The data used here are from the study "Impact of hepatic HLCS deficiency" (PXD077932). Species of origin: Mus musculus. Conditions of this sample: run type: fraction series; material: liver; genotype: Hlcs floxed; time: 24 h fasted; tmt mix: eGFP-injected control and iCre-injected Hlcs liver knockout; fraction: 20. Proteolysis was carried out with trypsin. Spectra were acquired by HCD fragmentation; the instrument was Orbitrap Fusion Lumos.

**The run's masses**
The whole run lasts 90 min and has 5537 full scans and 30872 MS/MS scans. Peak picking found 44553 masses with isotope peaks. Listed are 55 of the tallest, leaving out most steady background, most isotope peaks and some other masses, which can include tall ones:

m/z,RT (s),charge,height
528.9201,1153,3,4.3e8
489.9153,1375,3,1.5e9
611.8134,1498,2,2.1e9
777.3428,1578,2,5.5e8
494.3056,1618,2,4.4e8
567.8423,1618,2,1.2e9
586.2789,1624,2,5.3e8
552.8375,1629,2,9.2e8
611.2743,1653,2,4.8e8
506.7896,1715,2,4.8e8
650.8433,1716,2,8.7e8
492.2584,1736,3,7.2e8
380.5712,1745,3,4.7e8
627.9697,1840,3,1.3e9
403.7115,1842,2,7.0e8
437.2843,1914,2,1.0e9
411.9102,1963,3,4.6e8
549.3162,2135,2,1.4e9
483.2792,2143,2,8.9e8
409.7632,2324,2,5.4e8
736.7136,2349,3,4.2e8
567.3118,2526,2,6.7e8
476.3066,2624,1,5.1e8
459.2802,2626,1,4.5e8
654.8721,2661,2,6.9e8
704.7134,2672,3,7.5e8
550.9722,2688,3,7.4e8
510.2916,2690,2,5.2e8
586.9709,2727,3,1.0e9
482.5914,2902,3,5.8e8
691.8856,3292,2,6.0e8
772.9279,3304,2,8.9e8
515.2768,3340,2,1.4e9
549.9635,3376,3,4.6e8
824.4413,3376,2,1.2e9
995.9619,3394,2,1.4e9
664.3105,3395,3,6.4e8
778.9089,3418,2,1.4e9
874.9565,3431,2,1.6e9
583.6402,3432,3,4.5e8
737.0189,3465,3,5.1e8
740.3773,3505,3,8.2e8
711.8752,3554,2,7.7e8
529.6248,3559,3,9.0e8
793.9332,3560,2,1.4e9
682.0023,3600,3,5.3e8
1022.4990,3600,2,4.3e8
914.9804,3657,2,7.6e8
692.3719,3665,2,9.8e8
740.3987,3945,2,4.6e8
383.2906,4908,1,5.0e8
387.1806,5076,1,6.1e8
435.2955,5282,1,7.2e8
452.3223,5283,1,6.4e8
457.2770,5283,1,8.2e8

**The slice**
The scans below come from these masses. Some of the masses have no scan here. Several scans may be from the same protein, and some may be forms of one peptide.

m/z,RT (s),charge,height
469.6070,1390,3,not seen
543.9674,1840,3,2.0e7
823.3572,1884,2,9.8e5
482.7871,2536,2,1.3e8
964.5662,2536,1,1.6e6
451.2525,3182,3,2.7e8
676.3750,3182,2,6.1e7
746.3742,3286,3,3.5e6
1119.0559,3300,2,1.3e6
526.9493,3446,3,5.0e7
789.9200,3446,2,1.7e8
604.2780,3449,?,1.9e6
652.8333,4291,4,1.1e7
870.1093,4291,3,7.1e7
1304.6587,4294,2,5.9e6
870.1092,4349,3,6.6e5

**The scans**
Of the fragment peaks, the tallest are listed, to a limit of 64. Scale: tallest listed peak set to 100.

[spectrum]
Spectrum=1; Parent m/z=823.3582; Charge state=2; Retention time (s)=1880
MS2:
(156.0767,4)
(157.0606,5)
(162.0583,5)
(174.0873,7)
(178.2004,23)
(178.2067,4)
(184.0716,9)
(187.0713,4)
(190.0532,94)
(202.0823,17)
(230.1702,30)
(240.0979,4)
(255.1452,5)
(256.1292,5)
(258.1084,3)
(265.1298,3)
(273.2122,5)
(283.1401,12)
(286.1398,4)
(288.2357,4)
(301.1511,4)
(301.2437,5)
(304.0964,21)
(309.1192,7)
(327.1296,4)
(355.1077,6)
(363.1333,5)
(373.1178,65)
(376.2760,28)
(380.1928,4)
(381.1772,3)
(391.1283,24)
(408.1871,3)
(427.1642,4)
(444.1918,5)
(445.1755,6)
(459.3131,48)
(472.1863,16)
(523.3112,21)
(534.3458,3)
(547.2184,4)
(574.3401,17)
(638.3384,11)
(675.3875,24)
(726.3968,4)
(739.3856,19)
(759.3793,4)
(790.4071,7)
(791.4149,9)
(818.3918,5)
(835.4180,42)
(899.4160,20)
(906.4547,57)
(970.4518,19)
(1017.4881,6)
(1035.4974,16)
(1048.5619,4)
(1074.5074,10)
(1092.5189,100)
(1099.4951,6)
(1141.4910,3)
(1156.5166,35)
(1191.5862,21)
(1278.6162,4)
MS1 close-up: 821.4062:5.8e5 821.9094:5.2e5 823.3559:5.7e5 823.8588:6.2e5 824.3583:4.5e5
Interpretation: (ac)-M(ox)NSVGEAC(cam)TDM(ox)K(tmt)
Confidence: 0.99
Protein: TP53-regulated inhibitor of apoptosis 1 (Triap1, Q9D8Z2)
Identified fragments: 376.28 y1; 523.31 y2; 638.34 y3; 739.39 y4; 899.42 y5; 970.45 y6; 1099.50 y7; 1156.52 y8; 190.05 b1; 304.10 b2; 391.13 b3; 547.22 b5; 459.31 y2-64; 574.34 y3-64; 675.39 y4-64; 835.42 y5-64; 906.45 y6-64; 1035.50 y7-64; 1092.52 y8-64; 1191.59 y9-64; 1278.62 y10-64; 240.10 b2-64; 327.13 b3-64; 373.12 b3-18; 472.19 b4-18; 162.06 a1; 363.13 a3; 174.09 internal NS-28; 184.07 internal NS-18; 187.07 internal GE; 202.08 internal NS; 258.11 internal GEA; 283.14 internal NSV-18; 286.14 internal VGE; 301.15 internal NSV; 230.17 tag ion

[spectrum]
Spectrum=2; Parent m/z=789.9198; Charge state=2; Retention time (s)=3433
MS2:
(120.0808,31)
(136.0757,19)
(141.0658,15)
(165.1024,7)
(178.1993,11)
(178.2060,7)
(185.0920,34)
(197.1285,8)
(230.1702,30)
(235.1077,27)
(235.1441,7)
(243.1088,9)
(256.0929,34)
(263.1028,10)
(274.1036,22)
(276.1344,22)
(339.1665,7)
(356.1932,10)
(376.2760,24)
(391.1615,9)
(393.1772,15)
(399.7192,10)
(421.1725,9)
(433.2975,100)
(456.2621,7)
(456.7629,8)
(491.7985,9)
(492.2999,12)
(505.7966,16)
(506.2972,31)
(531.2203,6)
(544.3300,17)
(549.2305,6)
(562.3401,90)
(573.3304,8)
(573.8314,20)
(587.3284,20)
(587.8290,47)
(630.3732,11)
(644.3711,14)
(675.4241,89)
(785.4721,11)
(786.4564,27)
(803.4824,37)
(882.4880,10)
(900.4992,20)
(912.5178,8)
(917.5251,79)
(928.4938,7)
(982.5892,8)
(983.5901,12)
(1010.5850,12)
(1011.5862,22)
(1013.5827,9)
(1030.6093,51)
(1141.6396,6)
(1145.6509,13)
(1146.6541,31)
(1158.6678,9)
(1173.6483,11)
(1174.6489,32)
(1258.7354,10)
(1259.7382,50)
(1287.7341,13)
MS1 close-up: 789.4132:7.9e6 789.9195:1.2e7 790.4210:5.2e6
Interpretation: GTDFQLNQLEGK(tmt)
Confidence: 0.99
Protein: Serotransferrin (Tf, Q921I1)
Identified fragments: 376.28 y1; 433.30 y2; 562.34 y3; 675.42 y4; 803.48 y5; 917.53 y6; 1030.61 y7; 1158.67 y8; 274.10 b3; 421.17 b4; 549.23 b5; 544.33 y3-18; 785.47 y5-18; 786.46 y5-17; 900.50 y6-17; 1013.58 y7-17; 1141.64 y8-17; 1287.73 y9-18; 644.37 y9-18^2+; 141.07 b2-18; 256.09 b3-18; 531.22 b5-18; 393.18 a4; 235.11 internal DF-28; 243.11 internal NQ; 263.10 internal DF; 276.13 internal FQ; 356.19 internal QLN; 391.16 internal DFQ; 120.08 imm F; 230.17 tag ion

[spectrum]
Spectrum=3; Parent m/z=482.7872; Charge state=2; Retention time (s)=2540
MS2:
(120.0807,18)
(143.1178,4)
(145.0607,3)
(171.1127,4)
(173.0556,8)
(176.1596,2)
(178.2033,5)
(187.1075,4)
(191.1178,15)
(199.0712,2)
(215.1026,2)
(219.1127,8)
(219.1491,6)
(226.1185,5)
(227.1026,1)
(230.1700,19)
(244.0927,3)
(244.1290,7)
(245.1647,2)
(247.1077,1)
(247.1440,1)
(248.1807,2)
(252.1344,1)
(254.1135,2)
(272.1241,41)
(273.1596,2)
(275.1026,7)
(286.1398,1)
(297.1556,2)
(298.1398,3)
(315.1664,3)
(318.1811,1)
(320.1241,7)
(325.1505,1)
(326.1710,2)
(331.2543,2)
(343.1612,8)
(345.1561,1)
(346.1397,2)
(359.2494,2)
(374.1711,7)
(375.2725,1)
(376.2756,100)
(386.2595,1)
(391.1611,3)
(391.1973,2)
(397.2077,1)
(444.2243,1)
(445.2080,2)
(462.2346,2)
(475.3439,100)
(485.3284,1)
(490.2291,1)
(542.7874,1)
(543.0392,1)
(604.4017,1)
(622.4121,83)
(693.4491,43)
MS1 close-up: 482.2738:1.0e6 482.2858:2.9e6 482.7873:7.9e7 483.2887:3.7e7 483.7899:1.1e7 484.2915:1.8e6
Interpretation: GDVAFVK(tmt)
Confidence: 0.95
Protein: Serotransferrin (Tf, Q921I1) (or a close relative)
Identified fragments: 376.28 y1; 475.34 y2; 622.41 y3; 693.45 y4; 173.06 b2; 272.12 b3; 343.16 b4; 490.23 b5; 359.25 y1-17; 604.40 y3-18; 254.11 b3-18; 325.15 b4-18; 145.06 a2; 244.13 a3; 315.17 a4; 462.23 a5; 143.12 internal VA-28; 171.11 internal VA; 187.11 internal DV-28; 191.12 internal AF-28; 215.10 internal DV; 219.11 internal AF; 219.15 internal FV-28; 247.14 internal FV; 286.14 internal DVA; 318.18 internal VAF; 120.08 imm F; 230.17 tag ion

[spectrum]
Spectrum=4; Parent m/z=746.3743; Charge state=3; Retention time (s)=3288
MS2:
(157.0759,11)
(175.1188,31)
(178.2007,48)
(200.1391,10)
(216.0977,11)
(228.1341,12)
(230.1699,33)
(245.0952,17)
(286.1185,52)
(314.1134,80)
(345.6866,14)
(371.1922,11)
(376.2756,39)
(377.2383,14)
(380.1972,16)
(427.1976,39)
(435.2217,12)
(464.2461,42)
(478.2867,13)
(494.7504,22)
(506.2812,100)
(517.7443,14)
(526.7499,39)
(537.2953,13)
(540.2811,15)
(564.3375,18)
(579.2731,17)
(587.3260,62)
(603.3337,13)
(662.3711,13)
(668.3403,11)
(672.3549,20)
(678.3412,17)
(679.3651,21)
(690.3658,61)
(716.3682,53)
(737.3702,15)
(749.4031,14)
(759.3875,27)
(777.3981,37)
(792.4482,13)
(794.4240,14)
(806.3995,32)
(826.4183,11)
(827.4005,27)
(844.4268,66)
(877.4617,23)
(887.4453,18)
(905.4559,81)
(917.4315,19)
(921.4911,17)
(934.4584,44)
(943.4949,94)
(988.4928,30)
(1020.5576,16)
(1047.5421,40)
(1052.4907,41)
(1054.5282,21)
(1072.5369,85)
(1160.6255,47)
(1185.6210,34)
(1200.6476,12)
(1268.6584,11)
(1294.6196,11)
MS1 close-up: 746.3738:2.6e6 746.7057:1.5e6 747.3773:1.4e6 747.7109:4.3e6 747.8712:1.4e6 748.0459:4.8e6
Interpretation: (tmt)-FEPSSQM(ox)IEVQEGQNLR
Confidence: 0.99
Protein: BOS complex subunit NOMO1 (Nomo1, Q6GQT9)
Identified fragments: 175.12 y1; 587.33 y5; 716.37 y6; 844.43 y7; 943.49 y8; 1072.54 y9; 1185.62 y10; 377.24 b1; 506.28 b2; 603.33 b3; 690.37 b4; 777.40 b5; 905.46 b6; 1052.49 b7; 1294.62 b9; 826.42 y7-18; 827.40 y7-17; 1054.53 y9-18; 1268.66 y11-64; 672.35 b4-18; 759.39 b5-18; 887.45 b6-18; 988.49 b7-64; 478.29 a2; 662.37 a4; 749.40 a5; 877.46 a6; 200.14 internal VQ-28; 216.10 internal SQ; 228.13 internal VQ; 230.17 tag ion

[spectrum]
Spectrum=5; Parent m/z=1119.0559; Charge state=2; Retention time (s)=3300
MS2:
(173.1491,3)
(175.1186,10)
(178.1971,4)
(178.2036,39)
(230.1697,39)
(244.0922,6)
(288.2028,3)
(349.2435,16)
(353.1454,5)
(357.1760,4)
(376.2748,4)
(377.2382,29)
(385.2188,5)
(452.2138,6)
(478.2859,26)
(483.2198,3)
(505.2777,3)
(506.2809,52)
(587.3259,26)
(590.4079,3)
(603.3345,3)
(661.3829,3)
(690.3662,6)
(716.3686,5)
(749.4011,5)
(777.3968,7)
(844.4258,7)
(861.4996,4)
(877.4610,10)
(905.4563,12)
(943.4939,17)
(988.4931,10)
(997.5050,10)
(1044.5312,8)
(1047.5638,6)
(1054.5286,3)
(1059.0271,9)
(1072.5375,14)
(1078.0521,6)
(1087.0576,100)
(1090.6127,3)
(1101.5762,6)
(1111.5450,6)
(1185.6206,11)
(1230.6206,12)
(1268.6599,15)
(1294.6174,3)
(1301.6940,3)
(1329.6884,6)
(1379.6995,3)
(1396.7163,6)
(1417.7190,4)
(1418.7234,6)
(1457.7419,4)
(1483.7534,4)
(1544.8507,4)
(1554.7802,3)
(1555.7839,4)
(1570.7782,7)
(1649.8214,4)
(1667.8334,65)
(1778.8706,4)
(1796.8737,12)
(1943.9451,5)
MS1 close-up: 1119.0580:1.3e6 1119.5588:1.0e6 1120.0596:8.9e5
Same neutral mass as scan 4, at another charge and at about the same time. Recurring here: scan 4's b9, y1, y5, y6, y7, y8, y9 and y10.
Interpretation: (tmt)-FEPSSQM(ox)IEVQEGQNLR
Confidence: 0.99
Protein: BOS complex subunit NOMO1 (Nomo1, Q6GQT9)
Identified fragments: 175.12 y1; 288.20 y2; 587.33 y5; 716.37 y6; 844.43 y7; 943.49 y8; 1072.54 y9; 1185.62 y10; 377.24 b1; 506.28 b2; 603.33 b3; 690.37 b4; 777.40 b5; 905.46 b6; 1294.62 b9; 385.22 y3-17; 1054.53 y9-18; 1268.66 y11-64; 1396.72 y12-64; 1483.75 y13-64; 1570.78 y14-64; 1667.83 y15-64; 1796.87 y16-64; 988.49 b7-64; 1101.58 b8-64; 1230.62 b9-64; 1329.69 b10-64; 1457.74 b11-64; 349.24 a1; 478.29 a2; 749.40 a5; 877.46 a6; 1087.06 precursor-64^2+; 357.18 internal EVQ; 230.17 tag ion

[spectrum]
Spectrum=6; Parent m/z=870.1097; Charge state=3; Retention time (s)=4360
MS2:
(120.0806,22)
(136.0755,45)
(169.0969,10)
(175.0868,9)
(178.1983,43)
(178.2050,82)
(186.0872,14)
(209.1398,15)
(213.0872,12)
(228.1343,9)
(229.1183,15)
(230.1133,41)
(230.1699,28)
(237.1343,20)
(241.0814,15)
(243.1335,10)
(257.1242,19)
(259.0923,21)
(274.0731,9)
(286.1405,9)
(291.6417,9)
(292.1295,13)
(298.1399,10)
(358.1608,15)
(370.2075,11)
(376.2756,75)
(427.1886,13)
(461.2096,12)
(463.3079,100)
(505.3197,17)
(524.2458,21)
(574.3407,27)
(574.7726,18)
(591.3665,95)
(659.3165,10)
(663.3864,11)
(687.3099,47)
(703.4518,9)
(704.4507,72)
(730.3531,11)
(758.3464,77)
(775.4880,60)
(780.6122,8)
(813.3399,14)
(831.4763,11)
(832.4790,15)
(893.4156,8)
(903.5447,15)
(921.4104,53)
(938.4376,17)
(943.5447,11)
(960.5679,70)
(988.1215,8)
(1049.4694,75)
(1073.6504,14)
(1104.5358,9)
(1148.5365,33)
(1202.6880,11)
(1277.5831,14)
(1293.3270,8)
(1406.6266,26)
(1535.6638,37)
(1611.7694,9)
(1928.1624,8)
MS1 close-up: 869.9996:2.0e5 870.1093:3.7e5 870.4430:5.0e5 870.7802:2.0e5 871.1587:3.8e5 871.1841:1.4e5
Interpretation: HVDTAYAYQVEEEIGQAIQSK(tmt)
Confidence: 0.99
Protein: Aldo-keto reductase family 1 member C13 (Akr1c13, Q8VC28)
Identified fragments: 376.28 y1; 463.31 y2; 591.37 y3; 704.45 y4; 775.49 y5; 903.54 y6; 960.57 y7; 1073.65 y8; 1202.69 y9; 237.13 b2; 524.25 b5; 687.31 b6; 758.35 b7; 921.41 b8; 461.21 b8^2+; 1049.47 b9; 1148.54 b10; 574.77 b10^2+; 1277.58 b11; 1406.63 b12; 1535.66 b13; 574.34 y3-17; 943.54 y7-17; 209.14 a2; 659.32 a6; 730.35 a7; 893.42 a8; 186.09 internal GQ; 228.13 internal QV; 229.12 internal VE; 241.08 internal EE-18; 243.13 internal EI; 257.12 internal GQA; 259.09 internal EE; 292.13 internal YQ; 358.16 internal VEE; 370.21 internal IGQA; 136.08 imm Y; 230.17 tag ion

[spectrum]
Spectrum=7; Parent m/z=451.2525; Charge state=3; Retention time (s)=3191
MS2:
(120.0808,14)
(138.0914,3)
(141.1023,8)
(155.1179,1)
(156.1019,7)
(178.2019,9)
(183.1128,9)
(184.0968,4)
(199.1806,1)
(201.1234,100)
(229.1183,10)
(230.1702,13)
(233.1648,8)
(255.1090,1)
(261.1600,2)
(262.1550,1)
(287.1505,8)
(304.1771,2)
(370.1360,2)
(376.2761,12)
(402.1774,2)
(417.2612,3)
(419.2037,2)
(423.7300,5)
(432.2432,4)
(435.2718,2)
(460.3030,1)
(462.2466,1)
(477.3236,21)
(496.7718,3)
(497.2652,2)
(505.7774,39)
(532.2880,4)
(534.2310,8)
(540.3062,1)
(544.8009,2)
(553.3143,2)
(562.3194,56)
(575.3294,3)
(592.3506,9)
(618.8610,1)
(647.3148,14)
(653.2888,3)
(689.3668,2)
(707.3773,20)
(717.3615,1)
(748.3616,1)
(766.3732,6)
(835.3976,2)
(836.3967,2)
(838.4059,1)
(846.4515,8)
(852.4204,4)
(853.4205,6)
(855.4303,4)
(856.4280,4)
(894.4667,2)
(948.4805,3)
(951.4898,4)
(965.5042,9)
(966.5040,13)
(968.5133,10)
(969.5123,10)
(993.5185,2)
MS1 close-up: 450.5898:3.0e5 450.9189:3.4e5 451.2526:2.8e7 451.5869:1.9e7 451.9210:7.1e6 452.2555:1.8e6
Interpretation: DLLFRDDTK(tmt)
Confidence: 0.99
Protein: Serotransferrin (Tf, Q921I1)
Identified fragments: 376.28 y1; 477.32 y2; 592.35 y3; 707.38 y4; 432.24 y5^2+; 505.78 y6^2+; 562.32 y7^2+; 618.86 y8^2+; 229.12 b2; 575.33 y3-17; 689.37 y4-18; 846.45 y5-17; 423.73 y5-17^2+; 993.52 y6-17; 496.77 y6-18^2+; 497.27 y6-17^2+; 553.31 y7-18^2+; 201.12 a2; 233.16 internal LF-28; 261.16 internal LF; 304.18 internal FR; 417.26 internal LFR; 419.20 internal FRD; 532.29 internal LFRD; 534.23 internal FRDD; 120.08 imm F; 230.17 tag ion

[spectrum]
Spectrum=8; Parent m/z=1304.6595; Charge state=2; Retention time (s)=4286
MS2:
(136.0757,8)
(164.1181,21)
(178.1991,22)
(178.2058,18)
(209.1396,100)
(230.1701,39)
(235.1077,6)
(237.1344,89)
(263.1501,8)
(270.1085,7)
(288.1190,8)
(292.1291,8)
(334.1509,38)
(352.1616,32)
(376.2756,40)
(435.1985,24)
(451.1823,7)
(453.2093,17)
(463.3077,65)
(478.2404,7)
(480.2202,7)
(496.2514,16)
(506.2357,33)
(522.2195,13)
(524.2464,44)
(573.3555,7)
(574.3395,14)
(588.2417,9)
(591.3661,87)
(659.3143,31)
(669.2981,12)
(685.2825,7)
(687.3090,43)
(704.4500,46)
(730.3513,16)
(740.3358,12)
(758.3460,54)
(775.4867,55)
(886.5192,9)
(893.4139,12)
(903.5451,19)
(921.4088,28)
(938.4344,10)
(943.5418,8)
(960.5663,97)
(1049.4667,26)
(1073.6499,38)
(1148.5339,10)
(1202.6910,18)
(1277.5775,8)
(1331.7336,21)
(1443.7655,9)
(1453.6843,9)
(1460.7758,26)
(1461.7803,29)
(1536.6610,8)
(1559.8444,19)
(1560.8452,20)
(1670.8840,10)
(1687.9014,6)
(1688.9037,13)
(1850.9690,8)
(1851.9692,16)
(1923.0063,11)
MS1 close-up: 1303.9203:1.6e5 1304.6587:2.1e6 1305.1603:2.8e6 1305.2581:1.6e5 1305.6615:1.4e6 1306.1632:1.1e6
The same neutral mass as scan 6, at another charge. Shared peaks include that scan's y2, y3, y4, y5, y6, y7, y8 and y9.
Interpretation: HVDTAYAYQVEEEIGQAIQSK(tmt)
Confidence: 0.99
Protein: Aldo-keto reductase family 1 member C13 (Akr1c13, Q8VC28)
Identified fragments: 376.28 y1; 463.31 y2; 591.37 y3; 704.45 y4; 775.49 y5; 903.55 y6; 960.57 y7; 1073.65 y8; 1202.69 y9; 1331.73 y10; 1460.78 y11; 1559.84 y12; 1687.90 y13; 1850.97 y14; 237.13 b2; 352.16 b3; 453.21 b4; 524.25 b5; 687.31 b6; 758.35 b7; 921.41 b8; 1049.47 b9; 1148.53 b10; 1277.58 b11; 573.36 y3-18; 574.34 y3-17; 886.52 y6-17; 943.54 y7-17; 1670.88 y13-17; 334.15 b3-18; 435.20 b4-18; 506.24 b5-18; 669.30 b6-18; 740.34 b7-18; 209.14 a2; 496.25 a5; 659.31 a6; 730.35 a7; 893.41 a8; 235.11 internal AY; 270.11 internal DTA-18; 288.12 internal DTA; 292.13 internal YQ; 451.18 internal DTAY; 136.08 imm Y; 230.17 tag ion; 1461.78 y11 isotope; 1560.85 y12 isotope; 1688.90 y13 isotope; 1851.97 y14 isotope

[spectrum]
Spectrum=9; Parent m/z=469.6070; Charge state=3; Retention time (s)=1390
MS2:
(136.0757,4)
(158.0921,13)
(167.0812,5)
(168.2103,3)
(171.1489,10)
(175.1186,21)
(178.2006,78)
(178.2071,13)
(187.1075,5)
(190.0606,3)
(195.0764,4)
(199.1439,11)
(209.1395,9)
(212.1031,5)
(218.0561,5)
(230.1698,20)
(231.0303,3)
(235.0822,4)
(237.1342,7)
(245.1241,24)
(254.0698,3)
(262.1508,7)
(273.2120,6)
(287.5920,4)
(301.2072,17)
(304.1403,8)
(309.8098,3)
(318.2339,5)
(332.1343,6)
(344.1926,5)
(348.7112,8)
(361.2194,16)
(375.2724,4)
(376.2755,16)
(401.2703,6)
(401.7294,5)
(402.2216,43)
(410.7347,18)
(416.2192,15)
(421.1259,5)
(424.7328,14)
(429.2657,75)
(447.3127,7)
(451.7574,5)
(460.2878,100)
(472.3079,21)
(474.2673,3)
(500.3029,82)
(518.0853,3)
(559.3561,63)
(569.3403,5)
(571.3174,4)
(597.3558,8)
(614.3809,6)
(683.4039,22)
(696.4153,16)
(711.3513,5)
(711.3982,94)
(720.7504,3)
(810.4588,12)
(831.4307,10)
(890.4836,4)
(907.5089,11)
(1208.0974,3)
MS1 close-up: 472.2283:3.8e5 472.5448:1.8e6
Interpretation: (tmt)-AQAPNHVVVSR
Confidence: 0.99
Protein: Serotransferrin (Tf, Q921I1)
Identified fragments: 175.12 y1; 262.15 y2; 361.22 y3; 460.29 y4; 559.36 y5; 696.42 y6; 348.71 y6^2+; 810.46 y7; 907.51 y8; 301.21 b1; 429.27 b2; 500.30 b3; 597.36 b4; 711.40 b5; 424.73 b6^2+; 474.27 b7^2+; 158.09 y1-17; 245.12 y2-17; 344.19 y3-17; 890.48 y8-17; 831.43 b6-17; 416.22 b6-17^2+; 273.21 a1; 401.27 a2; 472.31 a3; 683.40 a5; 171.15 internal VV-28; 187.11 internal VS; 199.14 internal VV; 209.14 internal HV-28; 212.10 internal PN; 237.13 internal HV; 230.17 tag ion

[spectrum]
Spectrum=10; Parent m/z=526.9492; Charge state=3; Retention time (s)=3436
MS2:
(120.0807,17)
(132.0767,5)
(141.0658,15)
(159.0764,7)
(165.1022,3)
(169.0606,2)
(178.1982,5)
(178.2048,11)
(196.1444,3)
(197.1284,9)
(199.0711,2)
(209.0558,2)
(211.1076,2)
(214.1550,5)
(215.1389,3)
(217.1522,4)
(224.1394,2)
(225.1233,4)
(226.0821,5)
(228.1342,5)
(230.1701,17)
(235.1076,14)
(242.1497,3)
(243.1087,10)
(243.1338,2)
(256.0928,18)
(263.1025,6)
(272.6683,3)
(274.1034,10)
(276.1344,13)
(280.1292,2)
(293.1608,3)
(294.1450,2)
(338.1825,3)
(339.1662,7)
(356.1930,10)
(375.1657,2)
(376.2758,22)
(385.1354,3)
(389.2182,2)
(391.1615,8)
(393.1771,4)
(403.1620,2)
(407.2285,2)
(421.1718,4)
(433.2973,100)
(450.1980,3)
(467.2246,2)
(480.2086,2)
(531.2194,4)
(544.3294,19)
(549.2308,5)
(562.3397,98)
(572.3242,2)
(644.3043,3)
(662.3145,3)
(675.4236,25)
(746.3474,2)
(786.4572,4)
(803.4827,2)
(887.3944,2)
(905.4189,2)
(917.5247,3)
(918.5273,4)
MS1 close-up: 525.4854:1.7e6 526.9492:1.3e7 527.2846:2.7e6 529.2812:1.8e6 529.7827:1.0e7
Same neutral mass as scan 2, in a different charge state and at about the same time. The peaks in common include scan 2's b4, b5, y1, y2, y3, y4, y5 and y6.
Interpretation: GTDFQLNQLEGK(tmt)
Confidence: 0.99
Protein: Serotransferrin (Tf, Q921I1)
Identified fragments: 376.28 y1; 433.30 y2; 217.15 y2^2+; 562.34 y3; 675.42 y4; 803.48 y5; 917.52 y6; 159.08 b2; 274.10 b3; 421.17 b4; 549.23 b5; 662.31 b6; 544.33 y3-18; 272.67 y3-18^2+; 786.46 y5-17; 141.07 b2-18; 256.09 b3-18; 403.16 b4-18; 531.22 b5-18; 644.30 b6-18; 887.39 b8-17; 393.18 a4; 214.16 internal QL-28; 215.14 internal LE-28; 225.12 internal LE-18; 228.13 internal LN; 235.11 internal DF-28; 242.15 internal QL; 243.11 internal NQ; 243.13 internal LE; 263.10 internal DF; 276.13 internal FQ; 356.19 internal QLN; 389.22 internal FQL; 391.16 internal DFQ; 120.08 imm F; 230.17 tag ion; 918.53 y6 isotope

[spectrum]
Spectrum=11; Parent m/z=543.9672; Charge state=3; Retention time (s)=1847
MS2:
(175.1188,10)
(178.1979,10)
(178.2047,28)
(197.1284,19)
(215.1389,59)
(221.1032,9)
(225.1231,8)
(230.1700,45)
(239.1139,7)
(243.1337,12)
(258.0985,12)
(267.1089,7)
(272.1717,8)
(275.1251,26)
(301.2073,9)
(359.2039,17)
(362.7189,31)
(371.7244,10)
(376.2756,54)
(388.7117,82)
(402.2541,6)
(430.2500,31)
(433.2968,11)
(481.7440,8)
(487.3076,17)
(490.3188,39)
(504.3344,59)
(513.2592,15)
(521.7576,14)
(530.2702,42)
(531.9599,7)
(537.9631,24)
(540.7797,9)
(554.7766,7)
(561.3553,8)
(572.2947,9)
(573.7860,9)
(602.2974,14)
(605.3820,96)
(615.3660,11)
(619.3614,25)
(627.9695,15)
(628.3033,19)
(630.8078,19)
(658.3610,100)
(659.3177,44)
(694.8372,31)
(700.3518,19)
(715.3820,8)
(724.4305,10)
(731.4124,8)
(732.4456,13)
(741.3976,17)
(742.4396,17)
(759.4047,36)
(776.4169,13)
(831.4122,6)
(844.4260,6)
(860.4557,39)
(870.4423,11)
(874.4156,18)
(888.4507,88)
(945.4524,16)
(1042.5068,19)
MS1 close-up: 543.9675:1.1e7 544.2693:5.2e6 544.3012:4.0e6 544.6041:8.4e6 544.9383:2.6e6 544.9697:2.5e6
Interpretation: (tmt)-AELDTEHTQK(tmt)
Confidence: 0.99
Protein: Dysbindin (Dtnbp1, Q91WZ8)
Identified fragments: 376.28 y1; 504.33 y2; 605.38 y3; 742.44 y4; 371.72 y4^2+; 301.21 b1; 430.25 b2; 658.36 b4; 759.40 b5; 888.45 b6; 513.26 b7^2+; 487.31 y2-17; 724.43 y4-18; 362.72 y4-18^2+; 741.40 b5-18; 870.44 b6-18; 554.78 b8-18^2+; 402.25 a2; 731.41 a5; 860.46 a6; 537.96 precursor-18^3+; 215.14 internal EL-28; 221.10 internal HT-18; 225.12 internal EL-18; 239.11 internal HT; 243.13 internal EL; 267.11 internal EH; 230.17 tag ion

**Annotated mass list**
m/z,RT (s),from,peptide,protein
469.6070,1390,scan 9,(tmt)-AQAPNHVVVSR,Tf
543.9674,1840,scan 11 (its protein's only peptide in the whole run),(tmt)-AELDTEHTQK(tmt),Dtnbp1 (rests on one peptide)
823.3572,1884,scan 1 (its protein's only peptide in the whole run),(ac)-M(ox)NSVGEAC(cam)TDM(ox)K(tmt),Triap1 (rests on one peptide)
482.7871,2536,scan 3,GDVAFVK(tmt),Tf (or a close relative)
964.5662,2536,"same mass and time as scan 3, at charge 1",GDVAFVK(tmt),Tf (or a close relative)
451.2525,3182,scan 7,DLLFRDDTK(tmt),Tf
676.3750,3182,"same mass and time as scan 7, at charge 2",DLLFRDDTK(tmt),Tf
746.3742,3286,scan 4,(tmt)-FEPSSQM(ox)IEVQEGQNLR,Nomo1
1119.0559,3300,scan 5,(tmt)-FEPSSQM(ox)IEVQEGQNLR,Nomo1
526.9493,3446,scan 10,GTDFQLNQLEGK(tmt),Tf
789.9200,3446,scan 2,GTDFQLNQLEGK(tmt),Tf
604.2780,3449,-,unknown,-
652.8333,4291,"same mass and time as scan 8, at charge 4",HVDTAYAYQVEEEIGQAIQSK(tmt),Akr1c13
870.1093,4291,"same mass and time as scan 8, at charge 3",HVDTAYAYQVEEEIGQAIQSK(tmt),Akr1c13
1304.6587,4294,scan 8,HVDTAYAYQVEEEIGQAIQSK(tmt),Akr1c13
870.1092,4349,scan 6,HVDTAYAYQVEEEIGQAIQSK(tmt),Akr1c13

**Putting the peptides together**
- Scans 2, 3, 7, 9 and 10: 4 peptides of Serotransferrin (Tf, Q921I1). These scans cover residues 123-134, 219-225, 600-610 and 646-654 of its 697 residues. 1 of the peptides could also come from a close relative.